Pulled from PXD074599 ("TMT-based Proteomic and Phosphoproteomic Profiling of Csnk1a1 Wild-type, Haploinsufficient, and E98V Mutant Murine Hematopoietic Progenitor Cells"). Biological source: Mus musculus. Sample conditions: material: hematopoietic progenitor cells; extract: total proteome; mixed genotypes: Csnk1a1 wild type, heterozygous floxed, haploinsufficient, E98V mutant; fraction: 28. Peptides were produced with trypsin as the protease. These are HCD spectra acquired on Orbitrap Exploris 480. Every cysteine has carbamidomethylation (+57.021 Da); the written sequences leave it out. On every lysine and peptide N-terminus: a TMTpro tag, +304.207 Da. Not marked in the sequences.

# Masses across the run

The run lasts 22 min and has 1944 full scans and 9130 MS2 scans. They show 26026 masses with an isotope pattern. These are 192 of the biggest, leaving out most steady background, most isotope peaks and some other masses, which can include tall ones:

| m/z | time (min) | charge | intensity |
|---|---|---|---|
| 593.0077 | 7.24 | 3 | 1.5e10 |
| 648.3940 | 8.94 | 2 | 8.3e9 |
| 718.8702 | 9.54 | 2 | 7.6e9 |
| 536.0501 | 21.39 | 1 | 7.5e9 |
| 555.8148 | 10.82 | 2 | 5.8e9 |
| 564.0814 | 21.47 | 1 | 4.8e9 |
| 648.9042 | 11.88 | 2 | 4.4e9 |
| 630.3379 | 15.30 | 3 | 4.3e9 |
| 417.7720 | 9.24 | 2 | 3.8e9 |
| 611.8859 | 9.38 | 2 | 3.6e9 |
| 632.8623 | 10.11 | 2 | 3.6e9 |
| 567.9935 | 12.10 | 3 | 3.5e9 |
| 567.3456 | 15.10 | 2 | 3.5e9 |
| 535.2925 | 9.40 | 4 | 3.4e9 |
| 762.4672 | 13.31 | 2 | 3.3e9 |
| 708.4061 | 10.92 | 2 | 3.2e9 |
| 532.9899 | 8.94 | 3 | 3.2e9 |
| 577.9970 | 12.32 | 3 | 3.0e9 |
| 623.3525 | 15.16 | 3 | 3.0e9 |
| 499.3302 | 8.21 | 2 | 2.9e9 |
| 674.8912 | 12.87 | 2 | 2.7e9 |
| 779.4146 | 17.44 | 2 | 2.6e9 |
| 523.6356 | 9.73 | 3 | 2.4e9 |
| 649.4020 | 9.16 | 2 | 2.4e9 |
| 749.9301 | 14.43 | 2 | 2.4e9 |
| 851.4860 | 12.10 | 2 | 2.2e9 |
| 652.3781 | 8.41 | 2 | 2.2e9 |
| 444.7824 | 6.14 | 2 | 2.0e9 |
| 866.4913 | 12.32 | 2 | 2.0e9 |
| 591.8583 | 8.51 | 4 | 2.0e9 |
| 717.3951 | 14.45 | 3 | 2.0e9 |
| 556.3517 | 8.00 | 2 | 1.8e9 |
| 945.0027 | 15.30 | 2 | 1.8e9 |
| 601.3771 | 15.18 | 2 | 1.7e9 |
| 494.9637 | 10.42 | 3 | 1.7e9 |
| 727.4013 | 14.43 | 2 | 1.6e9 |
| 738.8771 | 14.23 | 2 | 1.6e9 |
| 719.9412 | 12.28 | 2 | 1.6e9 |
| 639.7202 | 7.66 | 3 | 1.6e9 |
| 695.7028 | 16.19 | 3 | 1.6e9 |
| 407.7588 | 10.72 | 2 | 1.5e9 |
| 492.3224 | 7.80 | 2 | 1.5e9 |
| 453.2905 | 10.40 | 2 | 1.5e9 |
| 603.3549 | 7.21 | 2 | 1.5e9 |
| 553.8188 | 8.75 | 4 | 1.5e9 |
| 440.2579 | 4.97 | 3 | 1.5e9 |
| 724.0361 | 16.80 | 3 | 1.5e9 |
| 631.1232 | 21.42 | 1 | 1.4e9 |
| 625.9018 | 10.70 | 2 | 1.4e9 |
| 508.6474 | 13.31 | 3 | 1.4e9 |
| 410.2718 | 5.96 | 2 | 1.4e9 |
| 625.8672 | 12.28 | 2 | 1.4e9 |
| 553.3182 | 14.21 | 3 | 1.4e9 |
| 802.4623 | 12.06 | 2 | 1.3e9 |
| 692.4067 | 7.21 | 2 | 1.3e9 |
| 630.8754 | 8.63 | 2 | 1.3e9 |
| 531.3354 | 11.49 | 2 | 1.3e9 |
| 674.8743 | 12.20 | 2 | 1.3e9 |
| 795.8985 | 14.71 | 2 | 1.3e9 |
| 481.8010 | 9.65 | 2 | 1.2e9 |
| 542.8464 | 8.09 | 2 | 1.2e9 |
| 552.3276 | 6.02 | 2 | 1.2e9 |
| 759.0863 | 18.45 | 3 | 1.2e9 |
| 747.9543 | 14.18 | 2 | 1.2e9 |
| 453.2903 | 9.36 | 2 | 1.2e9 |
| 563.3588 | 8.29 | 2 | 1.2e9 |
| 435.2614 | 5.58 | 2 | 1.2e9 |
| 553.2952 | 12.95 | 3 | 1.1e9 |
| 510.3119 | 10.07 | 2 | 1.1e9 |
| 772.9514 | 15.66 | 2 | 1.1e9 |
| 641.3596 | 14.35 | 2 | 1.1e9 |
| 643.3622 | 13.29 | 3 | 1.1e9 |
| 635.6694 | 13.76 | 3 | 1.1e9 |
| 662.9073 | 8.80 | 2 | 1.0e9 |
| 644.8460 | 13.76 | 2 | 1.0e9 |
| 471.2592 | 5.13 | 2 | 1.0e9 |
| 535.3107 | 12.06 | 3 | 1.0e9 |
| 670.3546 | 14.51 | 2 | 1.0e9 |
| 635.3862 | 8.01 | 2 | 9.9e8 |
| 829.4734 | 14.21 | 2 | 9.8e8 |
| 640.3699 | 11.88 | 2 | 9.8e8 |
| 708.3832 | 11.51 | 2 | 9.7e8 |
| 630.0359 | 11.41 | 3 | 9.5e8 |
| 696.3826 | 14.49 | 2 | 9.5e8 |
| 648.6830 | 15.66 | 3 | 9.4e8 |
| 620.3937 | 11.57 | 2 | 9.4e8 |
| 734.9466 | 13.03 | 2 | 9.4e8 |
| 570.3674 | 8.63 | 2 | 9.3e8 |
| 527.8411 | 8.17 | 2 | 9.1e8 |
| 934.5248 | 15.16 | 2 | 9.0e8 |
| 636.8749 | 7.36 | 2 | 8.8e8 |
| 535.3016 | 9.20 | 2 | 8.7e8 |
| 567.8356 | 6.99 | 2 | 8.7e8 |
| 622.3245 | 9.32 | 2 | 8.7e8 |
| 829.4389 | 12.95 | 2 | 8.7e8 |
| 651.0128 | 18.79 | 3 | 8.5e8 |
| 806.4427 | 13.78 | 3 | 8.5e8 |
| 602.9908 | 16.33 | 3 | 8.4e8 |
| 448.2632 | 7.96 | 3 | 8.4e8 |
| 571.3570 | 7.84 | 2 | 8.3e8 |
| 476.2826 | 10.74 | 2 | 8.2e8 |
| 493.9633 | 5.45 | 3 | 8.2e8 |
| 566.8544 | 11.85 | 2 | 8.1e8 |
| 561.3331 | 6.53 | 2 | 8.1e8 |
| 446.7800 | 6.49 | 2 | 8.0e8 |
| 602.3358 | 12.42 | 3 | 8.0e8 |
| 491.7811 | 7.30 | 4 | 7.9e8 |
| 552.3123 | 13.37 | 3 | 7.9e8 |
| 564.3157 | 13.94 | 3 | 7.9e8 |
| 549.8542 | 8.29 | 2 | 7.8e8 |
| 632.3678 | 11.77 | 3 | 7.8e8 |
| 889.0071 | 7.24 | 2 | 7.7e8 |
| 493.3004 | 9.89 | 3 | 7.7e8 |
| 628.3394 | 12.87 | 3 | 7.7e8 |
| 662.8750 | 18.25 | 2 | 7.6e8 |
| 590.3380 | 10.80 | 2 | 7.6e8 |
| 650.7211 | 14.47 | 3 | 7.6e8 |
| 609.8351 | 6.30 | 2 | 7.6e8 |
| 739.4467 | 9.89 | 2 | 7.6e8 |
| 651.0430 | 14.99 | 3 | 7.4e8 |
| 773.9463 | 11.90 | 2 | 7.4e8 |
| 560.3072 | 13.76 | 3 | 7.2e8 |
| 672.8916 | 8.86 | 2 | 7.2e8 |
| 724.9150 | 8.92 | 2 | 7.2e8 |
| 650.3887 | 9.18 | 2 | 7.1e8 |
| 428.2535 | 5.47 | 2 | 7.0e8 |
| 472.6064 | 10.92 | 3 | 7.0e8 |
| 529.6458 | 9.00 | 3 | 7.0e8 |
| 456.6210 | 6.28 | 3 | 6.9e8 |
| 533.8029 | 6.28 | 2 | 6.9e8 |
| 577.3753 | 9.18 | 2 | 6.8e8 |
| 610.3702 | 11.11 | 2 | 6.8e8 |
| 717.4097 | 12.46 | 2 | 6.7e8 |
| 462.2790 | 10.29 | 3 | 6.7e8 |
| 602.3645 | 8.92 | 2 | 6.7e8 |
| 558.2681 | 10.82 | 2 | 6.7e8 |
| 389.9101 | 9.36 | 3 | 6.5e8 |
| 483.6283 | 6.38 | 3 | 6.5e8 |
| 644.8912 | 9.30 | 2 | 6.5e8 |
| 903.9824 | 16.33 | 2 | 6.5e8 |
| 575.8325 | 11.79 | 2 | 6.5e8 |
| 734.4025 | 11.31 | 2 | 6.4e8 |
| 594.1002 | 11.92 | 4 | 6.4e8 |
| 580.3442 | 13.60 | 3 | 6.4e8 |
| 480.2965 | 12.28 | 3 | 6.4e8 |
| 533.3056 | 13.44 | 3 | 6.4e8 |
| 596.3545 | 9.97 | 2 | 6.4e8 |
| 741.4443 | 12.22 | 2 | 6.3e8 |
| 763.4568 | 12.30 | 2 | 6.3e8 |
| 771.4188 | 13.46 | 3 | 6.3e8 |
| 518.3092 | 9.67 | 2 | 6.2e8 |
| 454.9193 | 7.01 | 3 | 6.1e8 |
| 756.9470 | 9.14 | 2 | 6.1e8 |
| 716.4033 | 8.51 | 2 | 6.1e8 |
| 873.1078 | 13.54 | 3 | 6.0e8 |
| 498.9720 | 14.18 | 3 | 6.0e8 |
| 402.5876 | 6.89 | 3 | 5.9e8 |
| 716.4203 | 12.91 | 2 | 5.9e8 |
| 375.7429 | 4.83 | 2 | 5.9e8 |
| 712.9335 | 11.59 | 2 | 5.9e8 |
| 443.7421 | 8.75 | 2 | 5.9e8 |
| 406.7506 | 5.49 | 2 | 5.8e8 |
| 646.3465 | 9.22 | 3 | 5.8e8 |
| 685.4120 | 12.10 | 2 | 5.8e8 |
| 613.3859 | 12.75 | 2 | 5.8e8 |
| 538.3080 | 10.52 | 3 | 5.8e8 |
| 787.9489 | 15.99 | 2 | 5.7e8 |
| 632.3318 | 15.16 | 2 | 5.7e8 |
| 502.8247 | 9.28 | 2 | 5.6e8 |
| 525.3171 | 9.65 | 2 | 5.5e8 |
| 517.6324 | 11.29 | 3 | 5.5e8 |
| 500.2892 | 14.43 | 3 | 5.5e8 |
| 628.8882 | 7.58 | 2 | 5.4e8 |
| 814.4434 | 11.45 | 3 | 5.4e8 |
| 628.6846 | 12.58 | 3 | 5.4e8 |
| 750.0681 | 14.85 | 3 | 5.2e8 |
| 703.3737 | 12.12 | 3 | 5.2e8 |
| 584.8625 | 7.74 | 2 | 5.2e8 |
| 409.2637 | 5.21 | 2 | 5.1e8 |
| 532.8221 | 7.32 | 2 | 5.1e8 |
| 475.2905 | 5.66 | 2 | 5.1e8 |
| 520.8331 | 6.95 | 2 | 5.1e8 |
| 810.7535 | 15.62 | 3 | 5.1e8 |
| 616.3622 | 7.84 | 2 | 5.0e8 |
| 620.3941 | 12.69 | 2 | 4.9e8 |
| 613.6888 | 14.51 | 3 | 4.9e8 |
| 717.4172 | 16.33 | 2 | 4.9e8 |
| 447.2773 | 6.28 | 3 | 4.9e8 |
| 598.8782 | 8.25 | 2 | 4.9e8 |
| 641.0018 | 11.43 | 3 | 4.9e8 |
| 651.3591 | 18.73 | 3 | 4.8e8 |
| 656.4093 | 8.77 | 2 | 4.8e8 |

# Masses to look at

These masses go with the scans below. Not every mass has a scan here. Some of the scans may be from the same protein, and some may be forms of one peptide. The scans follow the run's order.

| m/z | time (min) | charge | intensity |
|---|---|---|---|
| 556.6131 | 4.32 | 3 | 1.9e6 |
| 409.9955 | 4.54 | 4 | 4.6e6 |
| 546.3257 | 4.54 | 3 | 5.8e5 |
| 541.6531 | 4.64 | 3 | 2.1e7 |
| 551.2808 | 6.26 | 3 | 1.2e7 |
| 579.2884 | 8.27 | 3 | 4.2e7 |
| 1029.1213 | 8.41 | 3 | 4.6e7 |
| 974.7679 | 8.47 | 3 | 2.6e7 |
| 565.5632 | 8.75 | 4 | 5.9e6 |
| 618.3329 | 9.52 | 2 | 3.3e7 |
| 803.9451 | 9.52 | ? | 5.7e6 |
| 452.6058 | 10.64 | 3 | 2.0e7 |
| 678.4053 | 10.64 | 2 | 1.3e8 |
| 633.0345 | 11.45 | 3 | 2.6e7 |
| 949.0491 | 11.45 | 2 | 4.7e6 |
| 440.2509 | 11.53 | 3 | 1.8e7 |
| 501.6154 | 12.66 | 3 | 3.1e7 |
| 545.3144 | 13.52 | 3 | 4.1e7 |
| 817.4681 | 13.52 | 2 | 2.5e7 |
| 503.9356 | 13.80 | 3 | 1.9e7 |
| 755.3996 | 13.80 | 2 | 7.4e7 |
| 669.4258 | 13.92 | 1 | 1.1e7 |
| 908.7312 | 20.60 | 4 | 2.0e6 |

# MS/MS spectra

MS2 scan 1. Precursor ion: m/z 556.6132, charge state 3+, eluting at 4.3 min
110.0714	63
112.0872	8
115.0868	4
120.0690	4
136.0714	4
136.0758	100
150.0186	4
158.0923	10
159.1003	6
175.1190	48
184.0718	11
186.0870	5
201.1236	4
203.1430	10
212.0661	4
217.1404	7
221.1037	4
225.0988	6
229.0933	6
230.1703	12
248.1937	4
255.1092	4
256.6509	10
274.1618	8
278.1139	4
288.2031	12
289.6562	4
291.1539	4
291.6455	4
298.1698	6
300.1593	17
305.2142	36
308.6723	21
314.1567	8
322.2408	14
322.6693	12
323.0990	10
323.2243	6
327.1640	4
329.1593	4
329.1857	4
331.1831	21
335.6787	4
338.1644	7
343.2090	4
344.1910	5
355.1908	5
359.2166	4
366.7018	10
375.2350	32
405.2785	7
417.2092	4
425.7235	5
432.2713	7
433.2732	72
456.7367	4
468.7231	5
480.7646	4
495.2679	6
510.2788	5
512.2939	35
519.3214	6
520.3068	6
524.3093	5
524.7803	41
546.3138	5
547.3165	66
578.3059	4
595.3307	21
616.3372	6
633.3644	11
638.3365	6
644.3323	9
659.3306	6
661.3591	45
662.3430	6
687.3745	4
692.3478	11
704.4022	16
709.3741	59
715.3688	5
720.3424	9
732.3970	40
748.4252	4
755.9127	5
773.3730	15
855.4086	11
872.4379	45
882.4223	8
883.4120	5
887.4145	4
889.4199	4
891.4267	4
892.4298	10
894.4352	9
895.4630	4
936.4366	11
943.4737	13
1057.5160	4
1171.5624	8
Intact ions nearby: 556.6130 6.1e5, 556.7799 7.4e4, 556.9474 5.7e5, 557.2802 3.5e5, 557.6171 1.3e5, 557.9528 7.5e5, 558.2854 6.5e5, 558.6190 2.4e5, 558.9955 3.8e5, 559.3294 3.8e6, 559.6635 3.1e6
Annotation:
110.0714	H immonium
112.0872	R-NH3 immonium
136.0758	Y immonium
158.0923	y1-NH3
175.1190	y1
186.0870	internal NA
201.1236	internal SI
225.0988	internal HS
229.0933	internal NN
256.6509	y4^2+
278.1139	internal YN
288.2031	y2
305.2142	tag ion
375.2350	y3
405.2785	a1
433.2732	b1
468.7231	y7^2+
495.2679	y4-NH3
512.2939	y4
519.3214	a2
547.3165	b2
595.3307	y5-CH4SO
633.3644	a3
644.3323	b3-NH3
659.3306	y5
661.3591	b3
704.4022	a4
709.3741	y6-CH4SO
715.3688	b4-NH3
732.3970	b4
773.3730	y6
872.4379	y7-CH4SO
895.4630	b5
936.4366	y7
943.4737	y8-CH4SO
1057.5160	y9-CH4SO
1171.5624	y10-CH4SO
Sequence: QNNAYNM[+15.9949]HSIR 99%
Protein: Serine/threonine-protein phosphatase 2A 56 kDa regulatory subunit alpha isoform (Ppp2r5a, Q6PD03)

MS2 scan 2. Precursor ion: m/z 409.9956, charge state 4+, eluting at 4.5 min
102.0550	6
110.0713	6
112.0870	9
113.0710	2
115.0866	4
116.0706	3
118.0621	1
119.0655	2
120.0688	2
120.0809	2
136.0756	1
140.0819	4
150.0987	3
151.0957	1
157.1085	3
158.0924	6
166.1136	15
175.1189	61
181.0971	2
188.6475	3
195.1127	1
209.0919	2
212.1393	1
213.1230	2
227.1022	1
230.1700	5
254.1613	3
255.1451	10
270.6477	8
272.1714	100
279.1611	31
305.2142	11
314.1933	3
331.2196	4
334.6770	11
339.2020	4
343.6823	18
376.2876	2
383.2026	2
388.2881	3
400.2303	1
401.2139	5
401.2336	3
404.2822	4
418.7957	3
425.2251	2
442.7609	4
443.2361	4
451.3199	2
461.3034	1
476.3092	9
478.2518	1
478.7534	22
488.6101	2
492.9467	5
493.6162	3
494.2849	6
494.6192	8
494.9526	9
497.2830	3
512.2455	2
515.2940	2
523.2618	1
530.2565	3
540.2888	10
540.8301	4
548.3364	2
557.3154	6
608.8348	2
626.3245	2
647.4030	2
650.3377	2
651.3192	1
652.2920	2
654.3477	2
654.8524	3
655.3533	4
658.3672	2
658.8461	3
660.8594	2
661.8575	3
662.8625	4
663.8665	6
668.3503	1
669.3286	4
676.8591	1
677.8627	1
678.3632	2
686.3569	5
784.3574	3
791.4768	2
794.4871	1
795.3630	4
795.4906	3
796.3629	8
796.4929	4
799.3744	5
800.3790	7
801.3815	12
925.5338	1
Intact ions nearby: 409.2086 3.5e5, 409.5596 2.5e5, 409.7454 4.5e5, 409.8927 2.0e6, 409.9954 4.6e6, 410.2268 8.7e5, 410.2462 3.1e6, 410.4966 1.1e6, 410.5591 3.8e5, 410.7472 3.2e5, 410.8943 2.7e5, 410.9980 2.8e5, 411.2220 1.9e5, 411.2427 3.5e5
Annotation:
102.0550	E immonium
112.0870	R-NH3 immonium
157.1085	y1-H2O
158.0924	y1-NH3
166.1136	y2^2+
175.1189	y1
270.6477	y4-NH3^2+
279.1611	y4^2+
305.2142	tag ion
314.1933	y2-NH3
331.2196	y2
334.6770	y5-H2O^2+
343.6823	y5^2+
376.2876	a1
383.2026	internal PQ[+0.9840]R
404.2822	b1
418.7957	b2^2+
443.2361	y3-NH3
476.3092	b3^2+
512.2455	internal EPQ[+0.9840]R
540.2888	y4-NH3
540.8301	b4^2+
557.3154	y4
608.8348	y7-NH3^2+
668.3503	y5-H2O
669.3286	y5-NH3
686.3569	y5
784.3574	y6-NH3
801.3815	y6
Sequence: VKDEPQ[+0.9840]RR 99%
Protein: Non-histone chromosomal protein HMG-17 (Hmgn2, P09602)

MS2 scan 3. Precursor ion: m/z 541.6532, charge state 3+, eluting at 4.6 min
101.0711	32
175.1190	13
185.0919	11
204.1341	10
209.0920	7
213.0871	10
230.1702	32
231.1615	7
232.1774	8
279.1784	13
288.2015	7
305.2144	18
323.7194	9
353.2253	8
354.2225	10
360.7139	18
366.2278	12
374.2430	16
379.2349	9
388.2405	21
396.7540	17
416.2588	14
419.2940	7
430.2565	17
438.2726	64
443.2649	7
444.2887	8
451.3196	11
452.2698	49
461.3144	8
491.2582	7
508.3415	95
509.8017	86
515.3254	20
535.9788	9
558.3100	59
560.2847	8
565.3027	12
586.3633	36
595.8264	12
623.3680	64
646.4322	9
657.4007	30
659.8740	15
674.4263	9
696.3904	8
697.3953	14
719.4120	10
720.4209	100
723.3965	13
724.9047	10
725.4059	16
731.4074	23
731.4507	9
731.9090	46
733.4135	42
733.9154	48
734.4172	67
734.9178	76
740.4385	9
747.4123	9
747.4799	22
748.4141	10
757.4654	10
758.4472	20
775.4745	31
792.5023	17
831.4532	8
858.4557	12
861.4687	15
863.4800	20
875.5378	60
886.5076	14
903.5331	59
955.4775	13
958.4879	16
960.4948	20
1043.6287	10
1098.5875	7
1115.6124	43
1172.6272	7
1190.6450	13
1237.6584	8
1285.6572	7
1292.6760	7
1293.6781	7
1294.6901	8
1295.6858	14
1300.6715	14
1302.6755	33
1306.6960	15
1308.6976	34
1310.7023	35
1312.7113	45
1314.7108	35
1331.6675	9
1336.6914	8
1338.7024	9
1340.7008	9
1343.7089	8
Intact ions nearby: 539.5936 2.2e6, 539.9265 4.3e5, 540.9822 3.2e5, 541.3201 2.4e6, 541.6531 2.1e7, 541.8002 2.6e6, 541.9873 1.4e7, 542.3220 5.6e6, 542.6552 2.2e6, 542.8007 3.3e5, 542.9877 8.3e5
Annotation:
101.0711	Q immonium
231.1615	b1^2+
305.2144	tag ion
360.7139	y4^2+
379.2349	b5-H2O^2+
388.2405	b5^2+
443.2649	b6-H2O^2+
451.3196	y1
452.2698	b6^2+
461.3144	b1
508.3415	y2
515.3254	b2-NH3
535.9788	prec-NH3^3+
558.3100	b8^2+
586.3633	b3-NH3
623.3680	y3
646.4322	a4
657.4007	b4-NH3
674.4263	b4
720.4209	y4
747.4799	a5
757.4654	b5-H2O
758.4472	b5-NH3
775.4745	b5
831.4532	y5-NH3
875.5378	a6
886.5076	b6-NH3
903.5331	b6
1098.5875	b8-NH3
1115.6124	b8
1172.6272	b9
Sequence: RAAATQPDGK 99%
Protein: Staphylococcal nuclease domain-containing protein 1 (Snd1, Q78PY7)

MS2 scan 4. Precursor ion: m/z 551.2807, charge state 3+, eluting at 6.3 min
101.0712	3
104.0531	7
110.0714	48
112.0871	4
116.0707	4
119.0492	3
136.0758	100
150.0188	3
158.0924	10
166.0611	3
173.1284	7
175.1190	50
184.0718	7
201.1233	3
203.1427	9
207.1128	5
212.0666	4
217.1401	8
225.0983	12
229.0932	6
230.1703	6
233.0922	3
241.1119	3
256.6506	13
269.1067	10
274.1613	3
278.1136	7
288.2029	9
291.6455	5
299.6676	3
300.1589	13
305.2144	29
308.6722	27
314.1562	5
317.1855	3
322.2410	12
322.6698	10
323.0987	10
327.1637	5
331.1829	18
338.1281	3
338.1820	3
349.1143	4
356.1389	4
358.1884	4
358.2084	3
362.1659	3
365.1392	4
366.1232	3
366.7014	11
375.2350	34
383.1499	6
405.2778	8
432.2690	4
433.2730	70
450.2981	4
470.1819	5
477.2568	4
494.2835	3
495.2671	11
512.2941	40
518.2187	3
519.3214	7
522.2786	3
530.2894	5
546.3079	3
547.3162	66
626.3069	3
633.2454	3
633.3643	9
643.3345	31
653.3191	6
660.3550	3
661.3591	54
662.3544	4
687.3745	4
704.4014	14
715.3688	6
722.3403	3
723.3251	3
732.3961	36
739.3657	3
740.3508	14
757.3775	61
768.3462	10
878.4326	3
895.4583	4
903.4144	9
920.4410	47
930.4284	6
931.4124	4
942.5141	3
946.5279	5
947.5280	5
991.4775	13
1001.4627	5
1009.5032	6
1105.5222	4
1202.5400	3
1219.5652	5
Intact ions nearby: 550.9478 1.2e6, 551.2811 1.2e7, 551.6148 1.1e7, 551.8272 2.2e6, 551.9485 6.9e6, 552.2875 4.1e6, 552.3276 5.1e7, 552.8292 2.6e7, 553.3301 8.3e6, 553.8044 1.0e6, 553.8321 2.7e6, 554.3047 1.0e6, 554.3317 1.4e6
Relative to scan 1, the neutral mass is about 16.00 Da lighter. Recurring here: that scan's b3, b4, b5, y1, y2, y3, y4 and y4^2+. Moved by the same mass: that scan's y5 to 643.3345, y6 to 757.3775, y7 to 920.4410.
Annotation:
101.0712	Q immonium
104.0531	M immonium
110.0714	H immonium
112.0871	R-NH3 immonium
136.0758	Y immonium
158.0924	y1-NH3
173.1284	internal SI-CO
175.1190	y1
201.1233	internal SI
225.0983	internal HS
229.0932	internal NN
241.1119	internal MH-CO
256.6506	y4^2+
269.1067	internal MH
278.1136	internal YN
288.2029	y2
305.2144	tag ion
338.1281	internal MHS-H2O
338.1820	internal HSI
356.1389	internal MHS
358.2084	y3-NH3
375.2350	y3
383.1499	internal NMH
405.2778	a1
433.2730	b1
470.1819	internal NMHS
494.2835	y4-H2O
495.2671	y4-NH3
512.2941	y4
519.3214	a2
530.2894	b2-NH3
547.3162	b2
626.3069	y5-NH3
633.3643	a3
643.3345	y5
661.3591	b3
704.4014	a4
715.3688	b4-NH3
732.3961	b4
739.3657	b10^2+
740.3508	y6-NH3
757.3775	y6
878.4326	b5-NH3
895.4583	b5
903.4144	y7-NH3
920.4410	y7
991.4775	y8
1009.5032	b6
1105.5222	y9
1202.5400	y10-NH3
1219.5652	y10
Sequence: QNNAYNMHSIR 99%
Protein: Serine/threonine-protein phosphatase 2A 56 kDa regulatory subunit alpha isoform (Ppp2r5a, Q6PD03)

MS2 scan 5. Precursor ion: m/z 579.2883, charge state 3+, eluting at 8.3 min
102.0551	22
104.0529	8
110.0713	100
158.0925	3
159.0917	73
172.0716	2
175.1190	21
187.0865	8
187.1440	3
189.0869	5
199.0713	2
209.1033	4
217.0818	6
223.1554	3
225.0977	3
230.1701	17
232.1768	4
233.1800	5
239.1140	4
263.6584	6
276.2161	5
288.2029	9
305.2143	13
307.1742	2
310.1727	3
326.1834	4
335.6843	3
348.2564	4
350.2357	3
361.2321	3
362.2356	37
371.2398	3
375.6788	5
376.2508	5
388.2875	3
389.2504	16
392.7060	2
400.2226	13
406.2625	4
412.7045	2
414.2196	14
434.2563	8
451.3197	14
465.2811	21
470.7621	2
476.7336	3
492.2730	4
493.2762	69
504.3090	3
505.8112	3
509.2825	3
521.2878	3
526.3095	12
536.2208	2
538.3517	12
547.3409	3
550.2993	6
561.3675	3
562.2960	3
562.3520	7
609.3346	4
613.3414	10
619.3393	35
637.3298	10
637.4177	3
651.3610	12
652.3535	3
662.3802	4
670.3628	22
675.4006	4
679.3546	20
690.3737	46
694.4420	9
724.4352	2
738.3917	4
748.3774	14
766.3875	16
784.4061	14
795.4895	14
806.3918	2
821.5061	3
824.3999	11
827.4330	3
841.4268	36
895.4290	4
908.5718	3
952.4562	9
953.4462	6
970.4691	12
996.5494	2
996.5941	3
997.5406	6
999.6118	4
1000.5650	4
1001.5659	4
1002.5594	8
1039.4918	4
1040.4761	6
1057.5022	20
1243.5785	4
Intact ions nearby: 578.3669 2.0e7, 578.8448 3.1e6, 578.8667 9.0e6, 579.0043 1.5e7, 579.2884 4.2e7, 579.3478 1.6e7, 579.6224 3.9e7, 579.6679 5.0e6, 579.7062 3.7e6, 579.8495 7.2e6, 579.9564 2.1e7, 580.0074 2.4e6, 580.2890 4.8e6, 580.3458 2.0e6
Annotation:
102.0551	E immonium
104.0529	M immonium
110.0713	H immonium
158.0925	y1-NH3
159.0917	W immonium
172.0716	internal GN
175.1190	y1
189.0869	internal SE-CO
199.0713	internal SE-H2O
217.0818	internal SE
225.0977	internal SH
239.1140	internal HT
263.6584	y4^2+
288.2029	y2
305.2143	tag ion
307.1742	y5^2+
335.6843	y6^2+
362.2356	b1
371.2398	y3-H2O
389.2504	y3
392.7060	y7^2+
412.7045	y8-NH3^2+
465.2811	a2
476.7336	y9-H2O^2+
493.2762	b2
509.2825	y4-NH3
526.3095	y4
613.3414	y5
651.3610	a3
652.3535	y6-H2O
670.3628	y6
679.3546	b3
738.3917	a4
748.3774	b4-H2O
766.3875	b4
784.4061	y7
824.3999	y8-NH3
841.4268	y8
895.4290	b5
952.4562	b6
953.4462	y9-NH3
970.4691	y9
1039.4918	y10-H2O
1040.4761	y10-NH3
1057.5022	y10
1243.5785	y11
Sequence: GMWSEGNGSHTIR 99%
Protein: Staphylococcal nuclease domain-containing protein 1 (Snd1, Q78PY7)

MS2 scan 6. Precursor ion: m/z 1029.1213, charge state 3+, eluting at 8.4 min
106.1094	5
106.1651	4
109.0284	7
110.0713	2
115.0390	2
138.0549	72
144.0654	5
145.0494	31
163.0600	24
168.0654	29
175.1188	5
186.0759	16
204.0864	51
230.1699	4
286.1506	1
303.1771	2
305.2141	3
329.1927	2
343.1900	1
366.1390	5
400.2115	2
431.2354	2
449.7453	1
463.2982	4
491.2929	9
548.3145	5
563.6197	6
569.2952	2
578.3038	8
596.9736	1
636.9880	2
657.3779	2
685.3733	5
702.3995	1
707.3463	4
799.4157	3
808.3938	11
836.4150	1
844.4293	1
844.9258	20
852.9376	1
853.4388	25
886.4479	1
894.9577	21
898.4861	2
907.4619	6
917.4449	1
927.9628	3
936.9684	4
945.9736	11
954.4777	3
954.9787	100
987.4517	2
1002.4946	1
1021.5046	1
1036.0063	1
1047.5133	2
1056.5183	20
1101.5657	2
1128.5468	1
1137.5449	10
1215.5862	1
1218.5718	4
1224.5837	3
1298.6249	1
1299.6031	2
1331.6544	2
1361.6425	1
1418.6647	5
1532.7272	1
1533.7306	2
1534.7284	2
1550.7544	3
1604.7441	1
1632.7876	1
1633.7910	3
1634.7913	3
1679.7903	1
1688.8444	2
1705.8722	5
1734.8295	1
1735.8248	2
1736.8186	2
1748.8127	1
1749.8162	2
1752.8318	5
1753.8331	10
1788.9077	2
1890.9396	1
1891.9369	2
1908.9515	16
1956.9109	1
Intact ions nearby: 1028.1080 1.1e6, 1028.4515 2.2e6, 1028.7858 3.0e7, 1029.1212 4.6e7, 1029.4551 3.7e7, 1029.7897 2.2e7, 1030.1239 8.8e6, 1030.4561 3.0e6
Annotation:
110.0713	H immonium
138.0549	HexNAc fragment oxonium
144.0654	HexNAc fragment oxonium
168.0654	HexNAc-2H2O oxonium
175.1188	y1
186.0759	HexNAc-H2O oxonium
204.0864	HexNAc oxonium
286.1506	y2-NH3
303.1771	y2
305.2141	tag ion
343.1900	b3^2+
366.1390	HexHexNAc oxonium
400.2115	b4^2+
431.2354	y3
449.7453	b5^2+
463.2982	a1
491.2929	b1
548.3145	b2
569.2952	Y0^3+
578.3038	y4
636.9880	Y1^3+
657.3779	a3
685.3733	b3
707.3463	y5
799.4157	b4
808.3938	y6
853.4388	Y0^2+
898.4861	b5
907.4619	y7
954.9787	Y1^2+
1021.5046	y8
1056.5183	Y2^2+
1137.5449	Y3^2+
1215.5862	y10
1218.5718	Y4^2+
1299.6031	Y5^2+
1705.8722	Y0
1908.9515	Y1
Sequence: WGHN[+1378.4757]VTEFQQR isolated at M+1 90%
Protein: ERO1-like protein alpha (Ero1a, Q8R180)

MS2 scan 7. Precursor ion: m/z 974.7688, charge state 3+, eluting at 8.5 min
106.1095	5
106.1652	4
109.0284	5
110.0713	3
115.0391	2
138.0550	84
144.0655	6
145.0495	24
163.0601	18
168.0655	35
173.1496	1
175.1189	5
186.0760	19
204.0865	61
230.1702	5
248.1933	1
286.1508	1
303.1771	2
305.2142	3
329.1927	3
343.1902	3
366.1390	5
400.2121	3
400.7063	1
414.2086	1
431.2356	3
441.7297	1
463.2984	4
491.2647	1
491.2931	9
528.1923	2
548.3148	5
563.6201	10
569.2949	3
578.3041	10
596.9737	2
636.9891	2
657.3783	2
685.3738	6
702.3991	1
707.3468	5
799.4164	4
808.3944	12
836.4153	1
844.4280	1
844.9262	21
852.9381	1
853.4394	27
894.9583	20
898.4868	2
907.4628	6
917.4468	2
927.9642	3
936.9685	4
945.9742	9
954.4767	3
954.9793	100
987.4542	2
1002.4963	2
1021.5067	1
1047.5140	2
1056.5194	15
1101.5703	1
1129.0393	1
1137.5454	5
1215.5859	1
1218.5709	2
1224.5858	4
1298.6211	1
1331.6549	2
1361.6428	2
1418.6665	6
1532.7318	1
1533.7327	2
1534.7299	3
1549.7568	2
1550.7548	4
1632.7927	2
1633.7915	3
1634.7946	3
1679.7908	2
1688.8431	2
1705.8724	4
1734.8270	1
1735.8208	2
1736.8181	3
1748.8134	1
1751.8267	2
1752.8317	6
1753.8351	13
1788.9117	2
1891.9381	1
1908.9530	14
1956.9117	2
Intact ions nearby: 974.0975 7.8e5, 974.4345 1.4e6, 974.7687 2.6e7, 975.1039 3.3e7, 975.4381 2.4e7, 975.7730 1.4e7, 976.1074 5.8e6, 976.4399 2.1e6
Annotation:
110.0713	H immonium
138.0550	HexNAc fragment oxonium
144.0655	HexNAc fragment oxonium
168.0655	HexNAc-2H2O oxonium
175.1189	y1
186.0760	HexNAc-H2O oxonium
204.0865	HexNAc oxonium
286.1508	y2-NH3
303.1771	y2
305.2142	tag ion
343.1902	b3^2+
366.1390	HexHexNAc oxonium
400.2121	b4^2+
414.2086	y3-NH3
431.2356	y3
463.2984	a1
491.2647	b6-H2O^2+
491.2931	b1
528.1923	Hex2HexNAc oxonium
548.3148	b2
569.2949	Y0^3+
578.3041	y4
636.9891	Y1^3+
657.3783	a3
685.3738	b3
707.3468	y5
799.4164	b4
808.3944	y6
853.4394	Y0^2+
898.4868	b5
907.4628	y7
954.9793	Y1^2+
1021.5067	y8
1056.5194	Y2^2+
1137.5454	Y3^2+
1215.5859	y10
1218.5709	Y4^2+
1705.8724	Y0
1908.9530	Y1
Sequence: WGHN[+1216.4229]VTEFQQR 90%
Protein: ERO1-like protein alpha (Ero1a, Q8R180)

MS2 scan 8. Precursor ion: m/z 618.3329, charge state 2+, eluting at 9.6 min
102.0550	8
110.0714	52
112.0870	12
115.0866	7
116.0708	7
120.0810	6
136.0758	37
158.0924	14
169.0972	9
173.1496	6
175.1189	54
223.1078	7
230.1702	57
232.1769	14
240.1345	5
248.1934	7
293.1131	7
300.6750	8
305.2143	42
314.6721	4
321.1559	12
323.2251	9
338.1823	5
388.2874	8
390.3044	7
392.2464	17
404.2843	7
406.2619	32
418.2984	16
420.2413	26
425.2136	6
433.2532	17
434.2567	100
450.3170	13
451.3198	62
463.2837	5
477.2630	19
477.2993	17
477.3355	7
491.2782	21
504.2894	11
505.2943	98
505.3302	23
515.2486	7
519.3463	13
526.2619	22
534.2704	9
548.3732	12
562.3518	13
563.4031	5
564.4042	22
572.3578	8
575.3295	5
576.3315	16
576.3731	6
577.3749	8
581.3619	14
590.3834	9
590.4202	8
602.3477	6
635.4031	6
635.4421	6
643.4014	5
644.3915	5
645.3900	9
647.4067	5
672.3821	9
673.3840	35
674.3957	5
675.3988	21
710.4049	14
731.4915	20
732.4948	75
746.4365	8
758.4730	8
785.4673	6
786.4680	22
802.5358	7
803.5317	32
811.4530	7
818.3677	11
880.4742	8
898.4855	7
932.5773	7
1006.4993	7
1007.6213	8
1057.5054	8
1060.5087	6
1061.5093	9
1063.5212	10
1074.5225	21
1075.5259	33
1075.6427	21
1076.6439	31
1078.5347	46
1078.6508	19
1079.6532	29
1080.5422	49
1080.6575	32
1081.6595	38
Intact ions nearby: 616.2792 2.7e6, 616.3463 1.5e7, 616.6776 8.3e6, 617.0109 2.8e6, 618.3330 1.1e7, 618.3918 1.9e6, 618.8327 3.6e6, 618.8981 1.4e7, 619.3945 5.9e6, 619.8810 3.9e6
Annotation:
102.0550	E immonium
112.0870	R-NH3 immonium
136.0758	Y immonium
158.0924	y1-NH3
175.1189	y1
305.2143	tag ion
321.1559	y2-NH3
338.1823	y2
390.3044	a1
418.2984	b1
425.2136	y3
526.2619	y4
581.3619	b2
710.4049	b3
811.4530	b4
818.3677	y6
880.4742	b5-H2O
898.4855	b5
Sequence: LYETSYR 90%
Protein: General transcription factor 3C polypeptide 4 (Gtf3c4, Q8BMQ2)

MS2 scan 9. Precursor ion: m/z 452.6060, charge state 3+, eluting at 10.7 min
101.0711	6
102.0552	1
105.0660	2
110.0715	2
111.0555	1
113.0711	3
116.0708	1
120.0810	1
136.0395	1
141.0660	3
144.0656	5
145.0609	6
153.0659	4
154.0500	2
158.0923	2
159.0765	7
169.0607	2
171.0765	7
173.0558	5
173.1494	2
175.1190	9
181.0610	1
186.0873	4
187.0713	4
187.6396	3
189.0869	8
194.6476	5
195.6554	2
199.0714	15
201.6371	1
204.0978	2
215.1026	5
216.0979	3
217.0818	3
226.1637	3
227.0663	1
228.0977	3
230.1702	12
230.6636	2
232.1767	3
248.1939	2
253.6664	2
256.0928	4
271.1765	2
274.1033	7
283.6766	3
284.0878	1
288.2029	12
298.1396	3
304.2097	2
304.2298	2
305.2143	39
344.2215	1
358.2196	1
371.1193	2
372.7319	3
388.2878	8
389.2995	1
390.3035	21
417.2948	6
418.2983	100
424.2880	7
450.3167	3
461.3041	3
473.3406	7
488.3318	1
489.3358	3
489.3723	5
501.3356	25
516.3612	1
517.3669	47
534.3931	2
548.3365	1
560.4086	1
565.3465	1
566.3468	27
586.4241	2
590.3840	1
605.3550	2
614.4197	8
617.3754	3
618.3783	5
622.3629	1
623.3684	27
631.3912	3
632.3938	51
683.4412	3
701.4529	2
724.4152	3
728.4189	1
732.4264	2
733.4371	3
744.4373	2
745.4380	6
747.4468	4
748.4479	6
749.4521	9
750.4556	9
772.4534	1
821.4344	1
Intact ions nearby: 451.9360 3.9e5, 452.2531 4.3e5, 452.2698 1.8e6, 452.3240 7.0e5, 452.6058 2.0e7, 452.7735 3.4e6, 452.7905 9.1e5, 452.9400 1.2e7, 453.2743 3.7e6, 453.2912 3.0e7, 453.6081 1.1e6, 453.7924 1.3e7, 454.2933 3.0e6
Annotation:
141.0660	internal TG-H2O
145.0609	internal GD-CO
159.0765	internal TG
173.0558	internal GD
189.0869	internal DT-CO
199.0714	internal DT-H2O
215.1026	internal VD
217.0818	internal DT
226.1637	y1^2+
256.0928	internal DTG-H2O
274.1033	internal DTG
283.6766	y2^2+
305.2143	tag ion
390.3035	a1
418.2983	b1
489.3723	a2
517.3669	b2
548.3365	y2-H2O
566.3468	y2
605.3550	y3-H2O
623.3684	y3
632.3938	b3
724.4152	y4
733.4371	b4
772.4534	b5-H2O
821.4344	y5-H2O
Sequence: LVDTGDK 98%
Protein: Spectrin beta chain, non-erythrocytic 1 (Sptbn1, Q62261)

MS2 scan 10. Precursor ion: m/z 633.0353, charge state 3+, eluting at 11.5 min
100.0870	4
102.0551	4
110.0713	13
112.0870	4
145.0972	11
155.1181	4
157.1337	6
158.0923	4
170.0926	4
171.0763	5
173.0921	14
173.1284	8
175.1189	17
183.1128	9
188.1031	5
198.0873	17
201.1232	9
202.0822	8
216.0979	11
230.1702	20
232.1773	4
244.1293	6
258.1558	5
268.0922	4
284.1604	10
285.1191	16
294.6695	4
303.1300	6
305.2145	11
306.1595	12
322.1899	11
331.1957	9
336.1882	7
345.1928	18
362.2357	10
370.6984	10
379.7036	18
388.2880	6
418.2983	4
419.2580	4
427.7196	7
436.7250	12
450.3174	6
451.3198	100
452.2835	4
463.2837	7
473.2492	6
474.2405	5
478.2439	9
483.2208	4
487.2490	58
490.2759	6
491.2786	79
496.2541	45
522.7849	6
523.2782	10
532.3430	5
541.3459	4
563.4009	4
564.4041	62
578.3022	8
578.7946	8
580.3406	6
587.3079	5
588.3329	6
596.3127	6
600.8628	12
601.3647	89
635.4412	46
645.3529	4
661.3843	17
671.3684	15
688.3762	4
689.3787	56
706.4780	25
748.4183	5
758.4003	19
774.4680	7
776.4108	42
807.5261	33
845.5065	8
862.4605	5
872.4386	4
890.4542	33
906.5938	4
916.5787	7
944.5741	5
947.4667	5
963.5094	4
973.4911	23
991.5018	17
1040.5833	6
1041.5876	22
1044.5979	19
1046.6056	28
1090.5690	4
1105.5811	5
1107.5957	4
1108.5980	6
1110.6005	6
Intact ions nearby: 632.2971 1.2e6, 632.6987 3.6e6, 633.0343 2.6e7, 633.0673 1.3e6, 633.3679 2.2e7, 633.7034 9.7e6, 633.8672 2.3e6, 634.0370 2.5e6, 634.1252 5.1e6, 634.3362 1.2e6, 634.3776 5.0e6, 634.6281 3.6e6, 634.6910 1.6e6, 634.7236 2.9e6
Annotation:
102.0551	E immonium
145.0972	internal TA-CO
173.0921	internal TA
173.1284	internal TV-CO
183.1128	internal TV-H2O
188.1031	internal NT-CO
198.0873	internal NT-H2O
201.1232	internal TV
202.0822	internal SN
216.0979	internal NT
244.1293	internal TAA
285.1191	internal TSN-H2O
303.1300	internal TSN
305.2145	tag ion
362.2357	b1
451.3198	y1
463.2837	a2
491.2786	b2
564.4041	y2
588.3329	b3
635.4412	y3
661.3843	a4
671.3684	b4-H2O
689.3787	b4
706.4780	y4
748.4183	a5
758.4003	b5-H2O
776.4108	b5
807.5261	y5
862.4605	a6
872.4386	b6-H2O
890.4542	b6
906.5938	y6
963.5094	a7
973.4911	b7-H2O
991.5018	b7
1090.5690	b8
Sequence: GEPTSNTVTAAIK 99%
Protein: Intermembrane lipid transfer protein VPS13A (Vps13a, Q5H8C4)

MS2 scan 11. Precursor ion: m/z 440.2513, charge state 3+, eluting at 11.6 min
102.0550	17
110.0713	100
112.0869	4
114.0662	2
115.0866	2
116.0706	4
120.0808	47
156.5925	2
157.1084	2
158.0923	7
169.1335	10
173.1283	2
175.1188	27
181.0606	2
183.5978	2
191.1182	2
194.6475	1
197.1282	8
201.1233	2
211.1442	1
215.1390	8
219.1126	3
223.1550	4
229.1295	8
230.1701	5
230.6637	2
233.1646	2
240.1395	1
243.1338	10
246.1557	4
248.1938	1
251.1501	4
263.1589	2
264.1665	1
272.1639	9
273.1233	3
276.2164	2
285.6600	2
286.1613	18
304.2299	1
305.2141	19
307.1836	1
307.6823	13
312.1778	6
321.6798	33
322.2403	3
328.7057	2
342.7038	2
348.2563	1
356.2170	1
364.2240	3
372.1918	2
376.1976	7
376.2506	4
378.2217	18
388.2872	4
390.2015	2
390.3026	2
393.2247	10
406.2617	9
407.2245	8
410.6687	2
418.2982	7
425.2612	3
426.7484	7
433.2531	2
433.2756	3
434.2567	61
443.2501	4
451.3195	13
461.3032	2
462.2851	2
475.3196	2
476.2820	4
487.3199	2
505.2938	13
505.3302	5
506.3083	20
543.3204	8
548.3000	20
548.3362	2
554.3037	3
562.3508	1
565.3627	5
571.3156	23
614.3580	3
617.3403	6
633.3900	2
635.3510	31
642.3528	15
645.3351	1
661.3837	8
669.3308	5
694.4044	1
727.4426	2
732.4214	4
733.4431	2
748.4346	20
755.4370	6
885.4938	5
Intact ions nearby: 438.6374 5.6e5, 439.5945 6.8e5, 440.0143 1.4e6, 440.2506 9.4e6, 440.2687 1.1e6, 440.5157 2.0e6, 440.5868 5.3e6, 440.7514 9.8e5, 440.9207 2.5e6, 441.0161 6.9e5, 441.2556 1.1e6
Annotation:
102.0550	E immonium
110.0713	H immonium
112.0869	R-NH3 immonium
120.0808	F immonium
157.1084	y1-H2O
158.0923	y1-NH3
175.1188	y1
191.1182	internal FA-CO
215.1390	internal LE-CO
219.1126	internal FA
223.1550	internal HL-CO
229.1295	y2-NH3
243.1338	internal LE
246.1557	y2
251.1501	internal HL
286.1613	b2^2+
305.2141	tag ion
342.7038	b3^2+
356.2170	internal LEL
372.1918	internal ELF-H2O
376.1976	y3-NH3
390.2015	internal ELF
393.2247	y3
406.2617	a1
407.2245	b4^2+
434.2567	b1
443.2501	y7^2+
506.3083	y4
543.3204	a2
571.3156	b2
617.3403	y5-H2O
635.3510	y5
748.4346	y6
885.4938	y7
Sequence: EHLELFAR 99%
Protein: ATP-binding cassette sub-family A member 7 (Abca7, Q91V24)

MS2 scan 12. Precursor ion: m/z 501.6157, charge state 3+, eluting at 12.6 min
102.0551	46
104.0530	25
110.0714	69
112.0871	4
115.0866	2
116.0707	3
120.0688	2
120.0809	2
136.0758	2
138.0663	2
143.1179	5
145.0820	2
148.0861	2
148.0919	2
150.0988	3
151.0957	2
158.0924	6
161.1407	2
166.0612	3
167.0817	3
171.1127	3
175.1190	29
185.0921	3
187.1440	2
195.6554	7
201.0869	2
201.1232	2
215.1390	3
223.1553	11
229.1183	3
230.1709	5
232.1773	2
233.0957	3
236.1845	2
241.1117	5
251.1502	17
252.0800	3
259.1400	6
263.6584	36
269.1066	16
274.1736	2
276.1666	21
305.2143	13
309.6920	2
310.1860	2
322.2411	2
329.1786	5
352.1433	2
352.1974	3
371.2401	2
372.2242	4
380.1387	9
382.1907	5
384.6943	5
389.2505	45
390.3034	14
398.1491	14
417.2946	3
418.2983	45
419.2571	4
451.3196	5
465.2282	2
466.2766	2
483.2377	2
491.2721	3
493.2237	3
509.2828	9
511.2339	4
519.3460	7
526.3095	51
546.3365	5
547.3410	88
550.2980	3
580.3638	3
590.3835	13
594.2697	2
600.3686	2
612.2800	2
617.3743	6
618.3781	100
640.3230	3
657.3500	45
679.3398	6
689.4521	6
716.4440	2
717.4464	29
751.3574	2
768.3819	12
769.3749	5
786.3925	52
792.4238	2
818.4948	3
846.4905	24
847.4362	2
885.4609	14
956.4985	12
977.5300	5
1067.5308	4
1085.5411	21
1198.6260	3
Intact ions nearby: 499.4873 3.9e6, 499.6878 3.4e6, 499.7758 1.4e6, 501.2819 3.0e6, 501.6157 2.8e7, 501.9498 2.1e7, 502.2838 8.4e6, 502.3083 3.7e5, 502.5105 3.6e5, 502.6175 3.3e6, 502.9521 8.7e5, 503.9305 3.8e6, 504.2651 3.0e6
Annotation:
102.0551	E immonium
104.0530	M immonium
110.0714	H immonium
112.0871	R-NH3 immonium
143.1179	internal AV-CO
158.0924	y1-NH3
171.1127	internal AV
175.1190	y1
187.1440	internal LT-CO
201.0869	internal EA
201.1232	internal VE-CO
215.1390	internal LT
223.1553	internal HL-CO
229.1183	internal VE
241.1117	internal MH-CO
251.1502	internal HL
259.1400	y2-NH3
263.6584	y4^2+
269.1066	internal MH
276.1666	y2
305.2143	tag ion
329.1786	y5^2+
352.1974	internal HLT
371.2401	y3-H2O
372.2242	y3-NH3
380.1387	internal EMH-H2O
382.1907	internal MHL
384.6943	y6-H2O^2+
389.2505	y3
390.3034	a1
398.1491	internal EMH
418.2983	b1
483.2377	internal MHLT
509.2828	y4-NH3
511.2339	internal EMHL
519.3460	a2
526.3095	y4
547.3410	b2
590.3835	a3
600.3686	b3-H2O
618.3781	b3
640.3230	y5-NH3
657.3500	y5
689.4521	a4
717.4464	b4
768.3819	y6-H2O
786.3925	y6
818.4948	a5
846.4905	b5
885.4609	y7
956.4985	y8
977.5300	b6
1067.5308	y9-H2O
1085.5411	y9
Sequence: IEAVEMHLTR 99%
Protein: General transcription factor 3C polypeptide 4 (Gtf3c4, Q8BMQ2)

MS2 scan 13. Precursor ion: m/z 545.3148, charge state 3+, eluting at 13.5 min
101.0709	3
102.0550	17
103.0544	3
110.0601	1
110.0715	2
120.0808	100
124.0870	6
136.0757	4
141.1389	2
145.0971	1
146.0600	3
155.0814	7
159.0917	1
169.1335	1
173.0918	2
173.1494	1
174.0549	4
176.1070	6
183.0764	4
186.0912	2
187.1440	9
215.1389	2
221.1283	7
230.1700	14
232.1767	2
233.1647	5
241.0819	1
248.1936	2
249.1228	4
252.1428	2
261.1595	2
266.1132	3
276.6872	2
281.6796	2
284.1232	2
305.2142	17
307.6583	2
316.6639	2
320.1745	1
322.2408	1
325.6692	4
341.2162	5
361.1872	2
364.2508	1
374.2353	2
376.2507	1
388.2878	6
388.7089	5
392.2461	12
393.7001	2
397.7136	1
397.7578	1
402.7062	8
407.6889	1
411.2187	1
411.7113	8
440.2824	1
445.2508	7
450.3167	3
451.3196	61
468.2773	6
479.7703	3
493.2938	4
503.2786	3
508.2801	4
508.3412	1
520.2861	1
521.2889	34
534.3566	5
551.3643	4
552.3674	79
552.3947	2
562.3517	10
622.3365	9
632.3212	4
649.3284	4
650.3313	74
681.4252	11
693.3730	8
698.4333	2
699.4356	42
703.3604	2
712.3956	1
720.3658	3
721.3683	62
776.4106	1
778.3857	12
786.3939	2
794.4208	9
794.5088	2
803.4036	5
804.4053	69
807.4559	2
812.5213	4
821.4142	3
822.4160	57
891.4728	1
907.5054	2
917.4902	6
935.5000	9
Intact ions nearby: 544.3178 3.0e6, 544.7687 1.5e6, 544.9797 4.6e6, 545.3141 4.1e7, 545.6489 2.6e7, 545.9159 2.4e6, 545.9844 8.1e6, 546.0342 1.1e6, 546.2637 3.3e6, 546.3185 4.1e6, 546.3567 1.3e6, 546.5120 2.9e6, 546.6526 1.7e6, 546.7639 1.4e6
Annotation:
102.0550	E immonium
120.0808	F immonium
145.0971	internal AT-CO
155.0814	internal AT-H2O
173.0918	internal AT
187.1440	internal TL-CO
215.1389	internal TL
221.1283	internal FT-CO
233.1647	internal LF-CO
249.1228	internal FT
261.1595	internal LF
276.6872	y2^2+
305.2142	tag ion
341.2162	y3-H2O^2+
364.2508	a1
392.2461	b1
397.7578	y4-H2O^2+
451.3196	y1
493.2938	a2
503.2786	b2-H2O
521.2889	b2
534.3566	y2-H2O
552.3674	y2
622.3365	a3
632.3212	b3-H2O
650.3313	b3
681.4252	y3-H2O
693.3730	a4
699.4356	y3
703.3604	b4-H2O
721.3683	b4
794.4208	a5
794.5088	y4-H2O
804.4053	b5-H2O
812.5213	y4
822.4160	b5
907.5054	a6
917.4902	b6-H2O
935.5000	b6
Sequence: SEEATLFTK 99%
Protein: Staphylococcal nuclease domain-containing protein 1 (Snd1, Q78PY7)

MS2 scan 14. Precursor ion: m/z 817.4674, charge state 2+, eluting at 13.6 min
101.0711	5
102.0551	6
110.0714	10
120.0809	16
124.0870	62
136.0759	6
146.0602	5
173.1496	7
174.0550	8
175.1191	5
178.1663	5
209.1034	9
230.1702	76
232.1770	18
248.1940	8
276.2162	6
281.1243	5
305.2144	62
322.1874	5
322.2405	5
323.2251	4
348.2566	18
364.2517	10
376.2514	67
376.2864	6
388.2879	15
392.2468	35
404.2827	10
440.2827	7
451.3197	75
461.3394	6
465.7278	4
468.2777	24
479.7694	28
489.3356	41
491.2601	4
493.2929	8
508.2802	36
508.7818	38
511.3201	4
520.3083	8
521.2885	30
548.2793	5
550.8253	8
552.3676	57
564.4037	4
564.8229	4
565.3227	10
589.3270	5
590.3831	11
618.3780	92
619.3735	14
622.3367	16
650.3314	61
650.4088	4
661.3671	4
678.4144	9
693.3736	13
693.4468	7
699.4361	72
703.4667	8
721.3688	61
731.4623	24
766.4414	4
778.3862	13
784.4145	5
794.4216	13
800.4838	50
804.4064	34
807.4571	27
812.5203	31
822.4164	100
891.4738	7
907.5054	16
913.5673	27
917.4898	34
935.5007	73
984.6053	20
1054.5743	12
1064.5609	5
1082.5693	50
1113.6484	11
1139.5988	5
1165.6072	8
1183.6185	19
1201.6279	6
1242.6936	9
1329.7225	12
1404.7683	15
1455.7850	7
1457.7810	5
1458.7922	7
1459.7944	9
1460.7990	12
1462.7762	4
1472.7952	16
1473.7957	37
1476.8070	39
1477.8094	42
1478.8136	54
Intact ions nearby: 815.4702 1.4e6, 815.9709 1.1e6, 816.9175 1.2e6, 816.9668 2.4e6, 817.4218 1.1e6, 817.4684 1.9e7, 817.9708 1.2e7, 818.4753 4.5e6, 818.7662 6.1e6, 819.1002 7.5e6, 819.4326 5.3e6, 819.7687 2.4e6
Same neutral mass as scan 13, in a different charge state and at about the same time. Recurring here: scan 13's b3, b4, b5, b6, y1, y2, y3 and y4.
Annotation:
102.0551	E immonium
120.0809	F immonium
305.2144	tag ion
364.2517	a1
392.2468	b1
451.3197	y1
493.2929	a2
521.2885	b2
552.3676	y2
622.3367	a3
650.3314	b3
693.3736	a4
699.4361	y3
721.3688	b4
794.4216	a5
804.4064	b5-H2O
812.5203	y4
822.4164	b5
907.5054	a6
913.5673	y5
917.4898	b6-H2O
935.5007	b6
984.6053	y6
1054.5743	a7
1064.5609	b7-H2O
1082.5693	b7
1113.6484	y7
1165.6072	b8-H2O
1183.6185	b8
1242.6936	y8
Sequence: SEEATLFTK 99%
Protein: Staphylococcal nuclease domain-containing protein 1 (Snd1, Q78PY7)

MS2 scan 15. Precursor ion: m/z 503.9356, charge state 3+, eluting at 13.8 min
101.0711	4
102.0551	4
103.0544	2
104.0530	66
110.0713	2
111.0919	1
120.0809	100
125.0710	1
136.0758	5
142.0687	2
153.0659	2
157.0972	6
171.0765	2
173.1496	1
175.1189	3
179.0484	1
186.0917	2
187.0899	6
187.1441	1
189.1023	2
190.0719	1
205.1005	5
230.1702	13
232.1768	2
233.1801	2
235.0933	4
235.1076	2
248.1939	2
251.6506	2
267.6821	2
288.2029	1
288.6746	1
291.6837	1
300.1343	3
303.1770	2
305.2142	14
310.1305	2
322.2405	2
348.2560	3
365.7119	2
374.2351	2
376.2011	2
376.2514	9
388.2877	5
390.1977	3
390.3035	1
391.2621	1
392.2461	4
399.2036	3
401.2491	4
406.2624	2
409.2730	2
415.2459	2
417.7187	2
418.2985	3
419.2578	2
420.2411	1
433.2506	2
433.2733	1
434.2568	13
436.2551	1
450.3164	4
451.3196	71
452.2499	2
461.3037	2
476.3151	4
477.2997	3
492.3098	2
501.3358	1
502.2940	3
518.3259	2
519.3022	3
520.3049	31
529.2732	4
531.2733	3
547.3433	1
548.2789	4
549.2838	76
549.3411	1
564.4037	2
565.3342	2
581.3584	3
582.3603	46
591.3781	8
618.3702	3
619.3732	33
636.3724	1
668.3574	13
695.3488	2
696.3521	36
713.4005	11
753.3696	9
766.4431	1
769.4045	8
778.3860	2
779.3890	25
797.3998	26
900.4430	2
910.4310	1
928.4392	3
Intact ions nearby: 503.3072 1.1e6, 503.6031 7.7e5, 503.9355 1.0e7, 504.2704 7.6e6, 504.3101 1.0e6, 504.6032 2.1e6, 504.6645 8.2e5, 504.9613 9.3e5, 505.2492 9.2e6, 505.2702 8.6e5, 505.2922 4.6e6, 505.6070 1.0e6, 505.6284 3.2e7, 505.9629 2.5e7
Annotation:
102.0551	E immonium
104.0530	M immonium
120.0809	F immonium
291.6837	y2^2+
305.2142	tag ion
406.2624	a1
434.2568	b1
451.3196	y1
531.2733	b2-H2O
549.2838	b2
565.3342	y2-NH3
582.3603	y2
668.3574	a3
696.3521	b3
713.4005	y3
769.4045	a4
779.3890	b4-H2O
797.3998	b4
900.4430	a5
910.4310	b5-H2O
928.4392	b5
Sequence: EDFTMMK 98%
Protein: Glycogen [starch] synthase, muscle (Gys1, Q9Z1E4)

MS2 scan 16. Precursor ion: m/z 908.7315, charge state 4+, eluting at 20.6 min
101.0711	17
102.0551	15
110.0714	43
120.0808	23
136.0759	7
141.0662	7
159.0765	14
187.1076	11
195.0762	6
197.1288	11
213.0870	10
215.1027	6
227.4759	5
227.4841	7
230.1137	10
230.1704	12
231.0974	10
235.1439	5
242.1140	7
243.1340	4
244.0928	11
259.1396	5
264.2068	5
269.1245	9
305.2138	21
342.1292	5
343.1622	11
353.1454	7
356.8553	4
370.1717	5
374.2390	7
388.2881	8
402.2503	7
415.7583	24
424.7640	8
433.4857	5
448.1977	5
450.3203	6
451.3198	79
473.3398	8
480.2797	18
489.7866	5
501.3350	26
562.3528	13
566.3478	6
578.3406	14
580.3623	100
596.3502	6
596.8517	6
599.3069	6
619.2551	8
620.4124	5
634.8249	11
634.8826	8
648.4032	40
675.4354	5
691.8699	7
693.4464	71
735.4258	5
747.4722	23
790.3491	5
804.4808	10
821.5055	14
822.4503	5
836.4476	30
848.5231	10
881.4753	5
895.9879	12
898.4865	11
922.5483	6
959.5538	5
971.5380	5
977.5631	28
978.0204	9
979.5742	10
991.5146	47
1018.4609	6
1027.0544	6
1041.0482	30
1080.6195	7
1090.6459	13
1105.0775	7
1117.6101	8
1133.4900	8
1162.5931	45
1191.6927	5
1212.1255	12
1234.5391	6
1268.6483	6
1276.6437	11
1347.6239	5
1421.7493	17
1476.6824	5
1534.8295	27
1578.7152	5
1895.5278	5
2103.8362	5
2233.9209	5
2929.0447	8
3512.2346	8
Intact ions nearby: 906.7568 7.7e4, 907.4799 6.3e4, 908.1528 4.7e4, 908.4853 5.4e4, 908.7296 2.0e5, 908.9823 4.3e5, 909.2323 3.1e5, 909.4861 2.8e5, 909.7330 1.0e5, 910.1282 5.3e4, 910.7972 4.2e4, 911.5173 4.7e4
Annotation:
101.0711	Q immonium
102.0551	E immonium
110.0714	H immonium
120.0808	F immonium
136.0759	Y immonium
141.0662	internal TG-H2O
159.0765	internal TG
187.1076	internal DV-CO
213.0870	internal TE-H2O
215.1027	internal DV
230.1137	internal TQ
231.0974	internal TE
243.1340	internal EI
244.0928	internal QD
305.2138	tag ion
343.1622	internal VQD
402.2503	y4-H2O^2+
448.1977	internal HFY
451.3198	y1
473.3398	a2
501.3350	b2
562.3528	y2-H2O
580.3623	y2
620.4124	a3
648.4032	b3
675.4354	y3-H2O
693.4464	y3
747.4722	b4
804.4808	y4-NH3
821.5055	y4
836.4476	b12^2+
848.5231	b5
922.5483	y5
959.5538	b6-H2O
977.5631	b6
979.5742	y6
991.5146	b14^2+
1041.0482	b15^2+
1080.6195	y7
1090.6459	b7
1105.0775	b16^2+
1162.5931	b17^2+
1191.6927	b8
1212.1255	b18^2+
1276.6437	b19^2+
1421.7493	b10
1534.8295	b11
Sequence: PVFVTEITDDLHFYVQDVETGTQLEK 99%
Protein: Staphylococcal nuclease domain-containing protein 1 (Snd1, Q78PY7)

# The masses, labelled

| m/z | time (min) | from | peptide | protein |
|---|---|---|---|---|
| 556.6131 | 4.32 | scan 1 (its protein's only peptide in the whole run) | QNNAYNM[+15.9949]HSIR | Ppp2r5a (rests on one peptide) |
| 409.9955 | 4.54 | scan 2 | VKDEPQ[+0.9840]RR | Hmgn2 |
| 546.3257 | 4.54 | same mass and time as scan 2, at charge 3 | VKDEPQ[+0.9840]RR | Hmgn2 |
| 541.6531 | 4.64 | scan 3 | RAAATQPDGK | Snd1 |
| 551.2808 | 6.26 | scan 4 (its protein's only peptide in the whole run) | QNNAYNMHSIR | Ppp2r5a (rests on one peptide) |
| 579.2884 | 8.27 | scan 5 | GMWSEGNGSHTIR | Snd1 |
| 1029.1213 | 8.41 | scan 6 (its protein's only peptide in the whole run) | WGHN[+1378.4757]VTEFQQR isolated at M+1 | Ero1a (rests on one peptide) |
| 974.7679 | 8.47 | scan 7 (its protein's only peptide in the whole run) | WGHN[+1216.4229]VTEFQQR | Ero1a (rests on one peptide) |
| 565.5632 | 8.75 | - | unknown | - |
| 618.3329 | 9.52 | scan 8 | LYETSYR | Gtf3c4 |
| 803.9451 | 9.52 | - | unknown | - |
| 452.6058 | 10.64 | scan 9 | LVDTGDK | Sptbn1 |
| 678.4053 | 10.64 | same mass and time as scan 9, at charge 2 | LVDTGDK | Sptbn1 |
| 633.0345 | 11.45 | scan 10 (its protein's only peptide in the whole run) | GEPTSNTVTAAIK | Vps13a (rests on one peptide) |
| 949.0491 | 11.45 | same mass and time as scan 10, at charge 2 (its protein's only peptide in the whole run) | GEPTSNTVTAAIK | Vps13a (rests on one peptide) |
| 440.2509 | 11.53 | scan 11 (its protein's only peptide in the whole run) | EHLELFAR | Abca7 (rests on one peptide) |
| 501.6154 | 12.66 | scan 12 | IEAVEMHLTR | Gtf3c4 |
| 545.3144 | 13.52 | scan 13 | SEEATLFTK | Snd1 |
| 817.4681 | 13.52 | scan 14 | SEEATLFTK | Snd1 |
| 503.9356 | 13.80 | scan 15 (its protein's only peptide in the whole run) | EDFTMMK | Gys1 (rests on one peptide) |
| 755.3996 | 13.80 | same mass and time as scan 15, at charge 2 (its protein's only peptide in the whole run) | EDFTMMK | Gys1 (rests on one peptide) |
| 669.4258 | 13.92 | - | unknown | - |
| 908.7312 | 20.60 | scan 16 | PVFVTEITDDLHFYVQDVETGTQLEK | Snd1 |

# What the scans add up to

- Scans 3, 5, 13, 14 and 16: 4 peptides of Staphylococcal nuclease domain-containing protein 1 (Snd1, Q78PY7). These scans cover residues 62-71, 162-174, 578-586 and 684-709 of its 910 residues.
- Scans 8 and 12: 2 peptides of General transcription factor 3C polypeptide 4 (Gtf3c4, Q8BMQ2). These scans cover residues 212-218 and 671-680 of its 817 residues.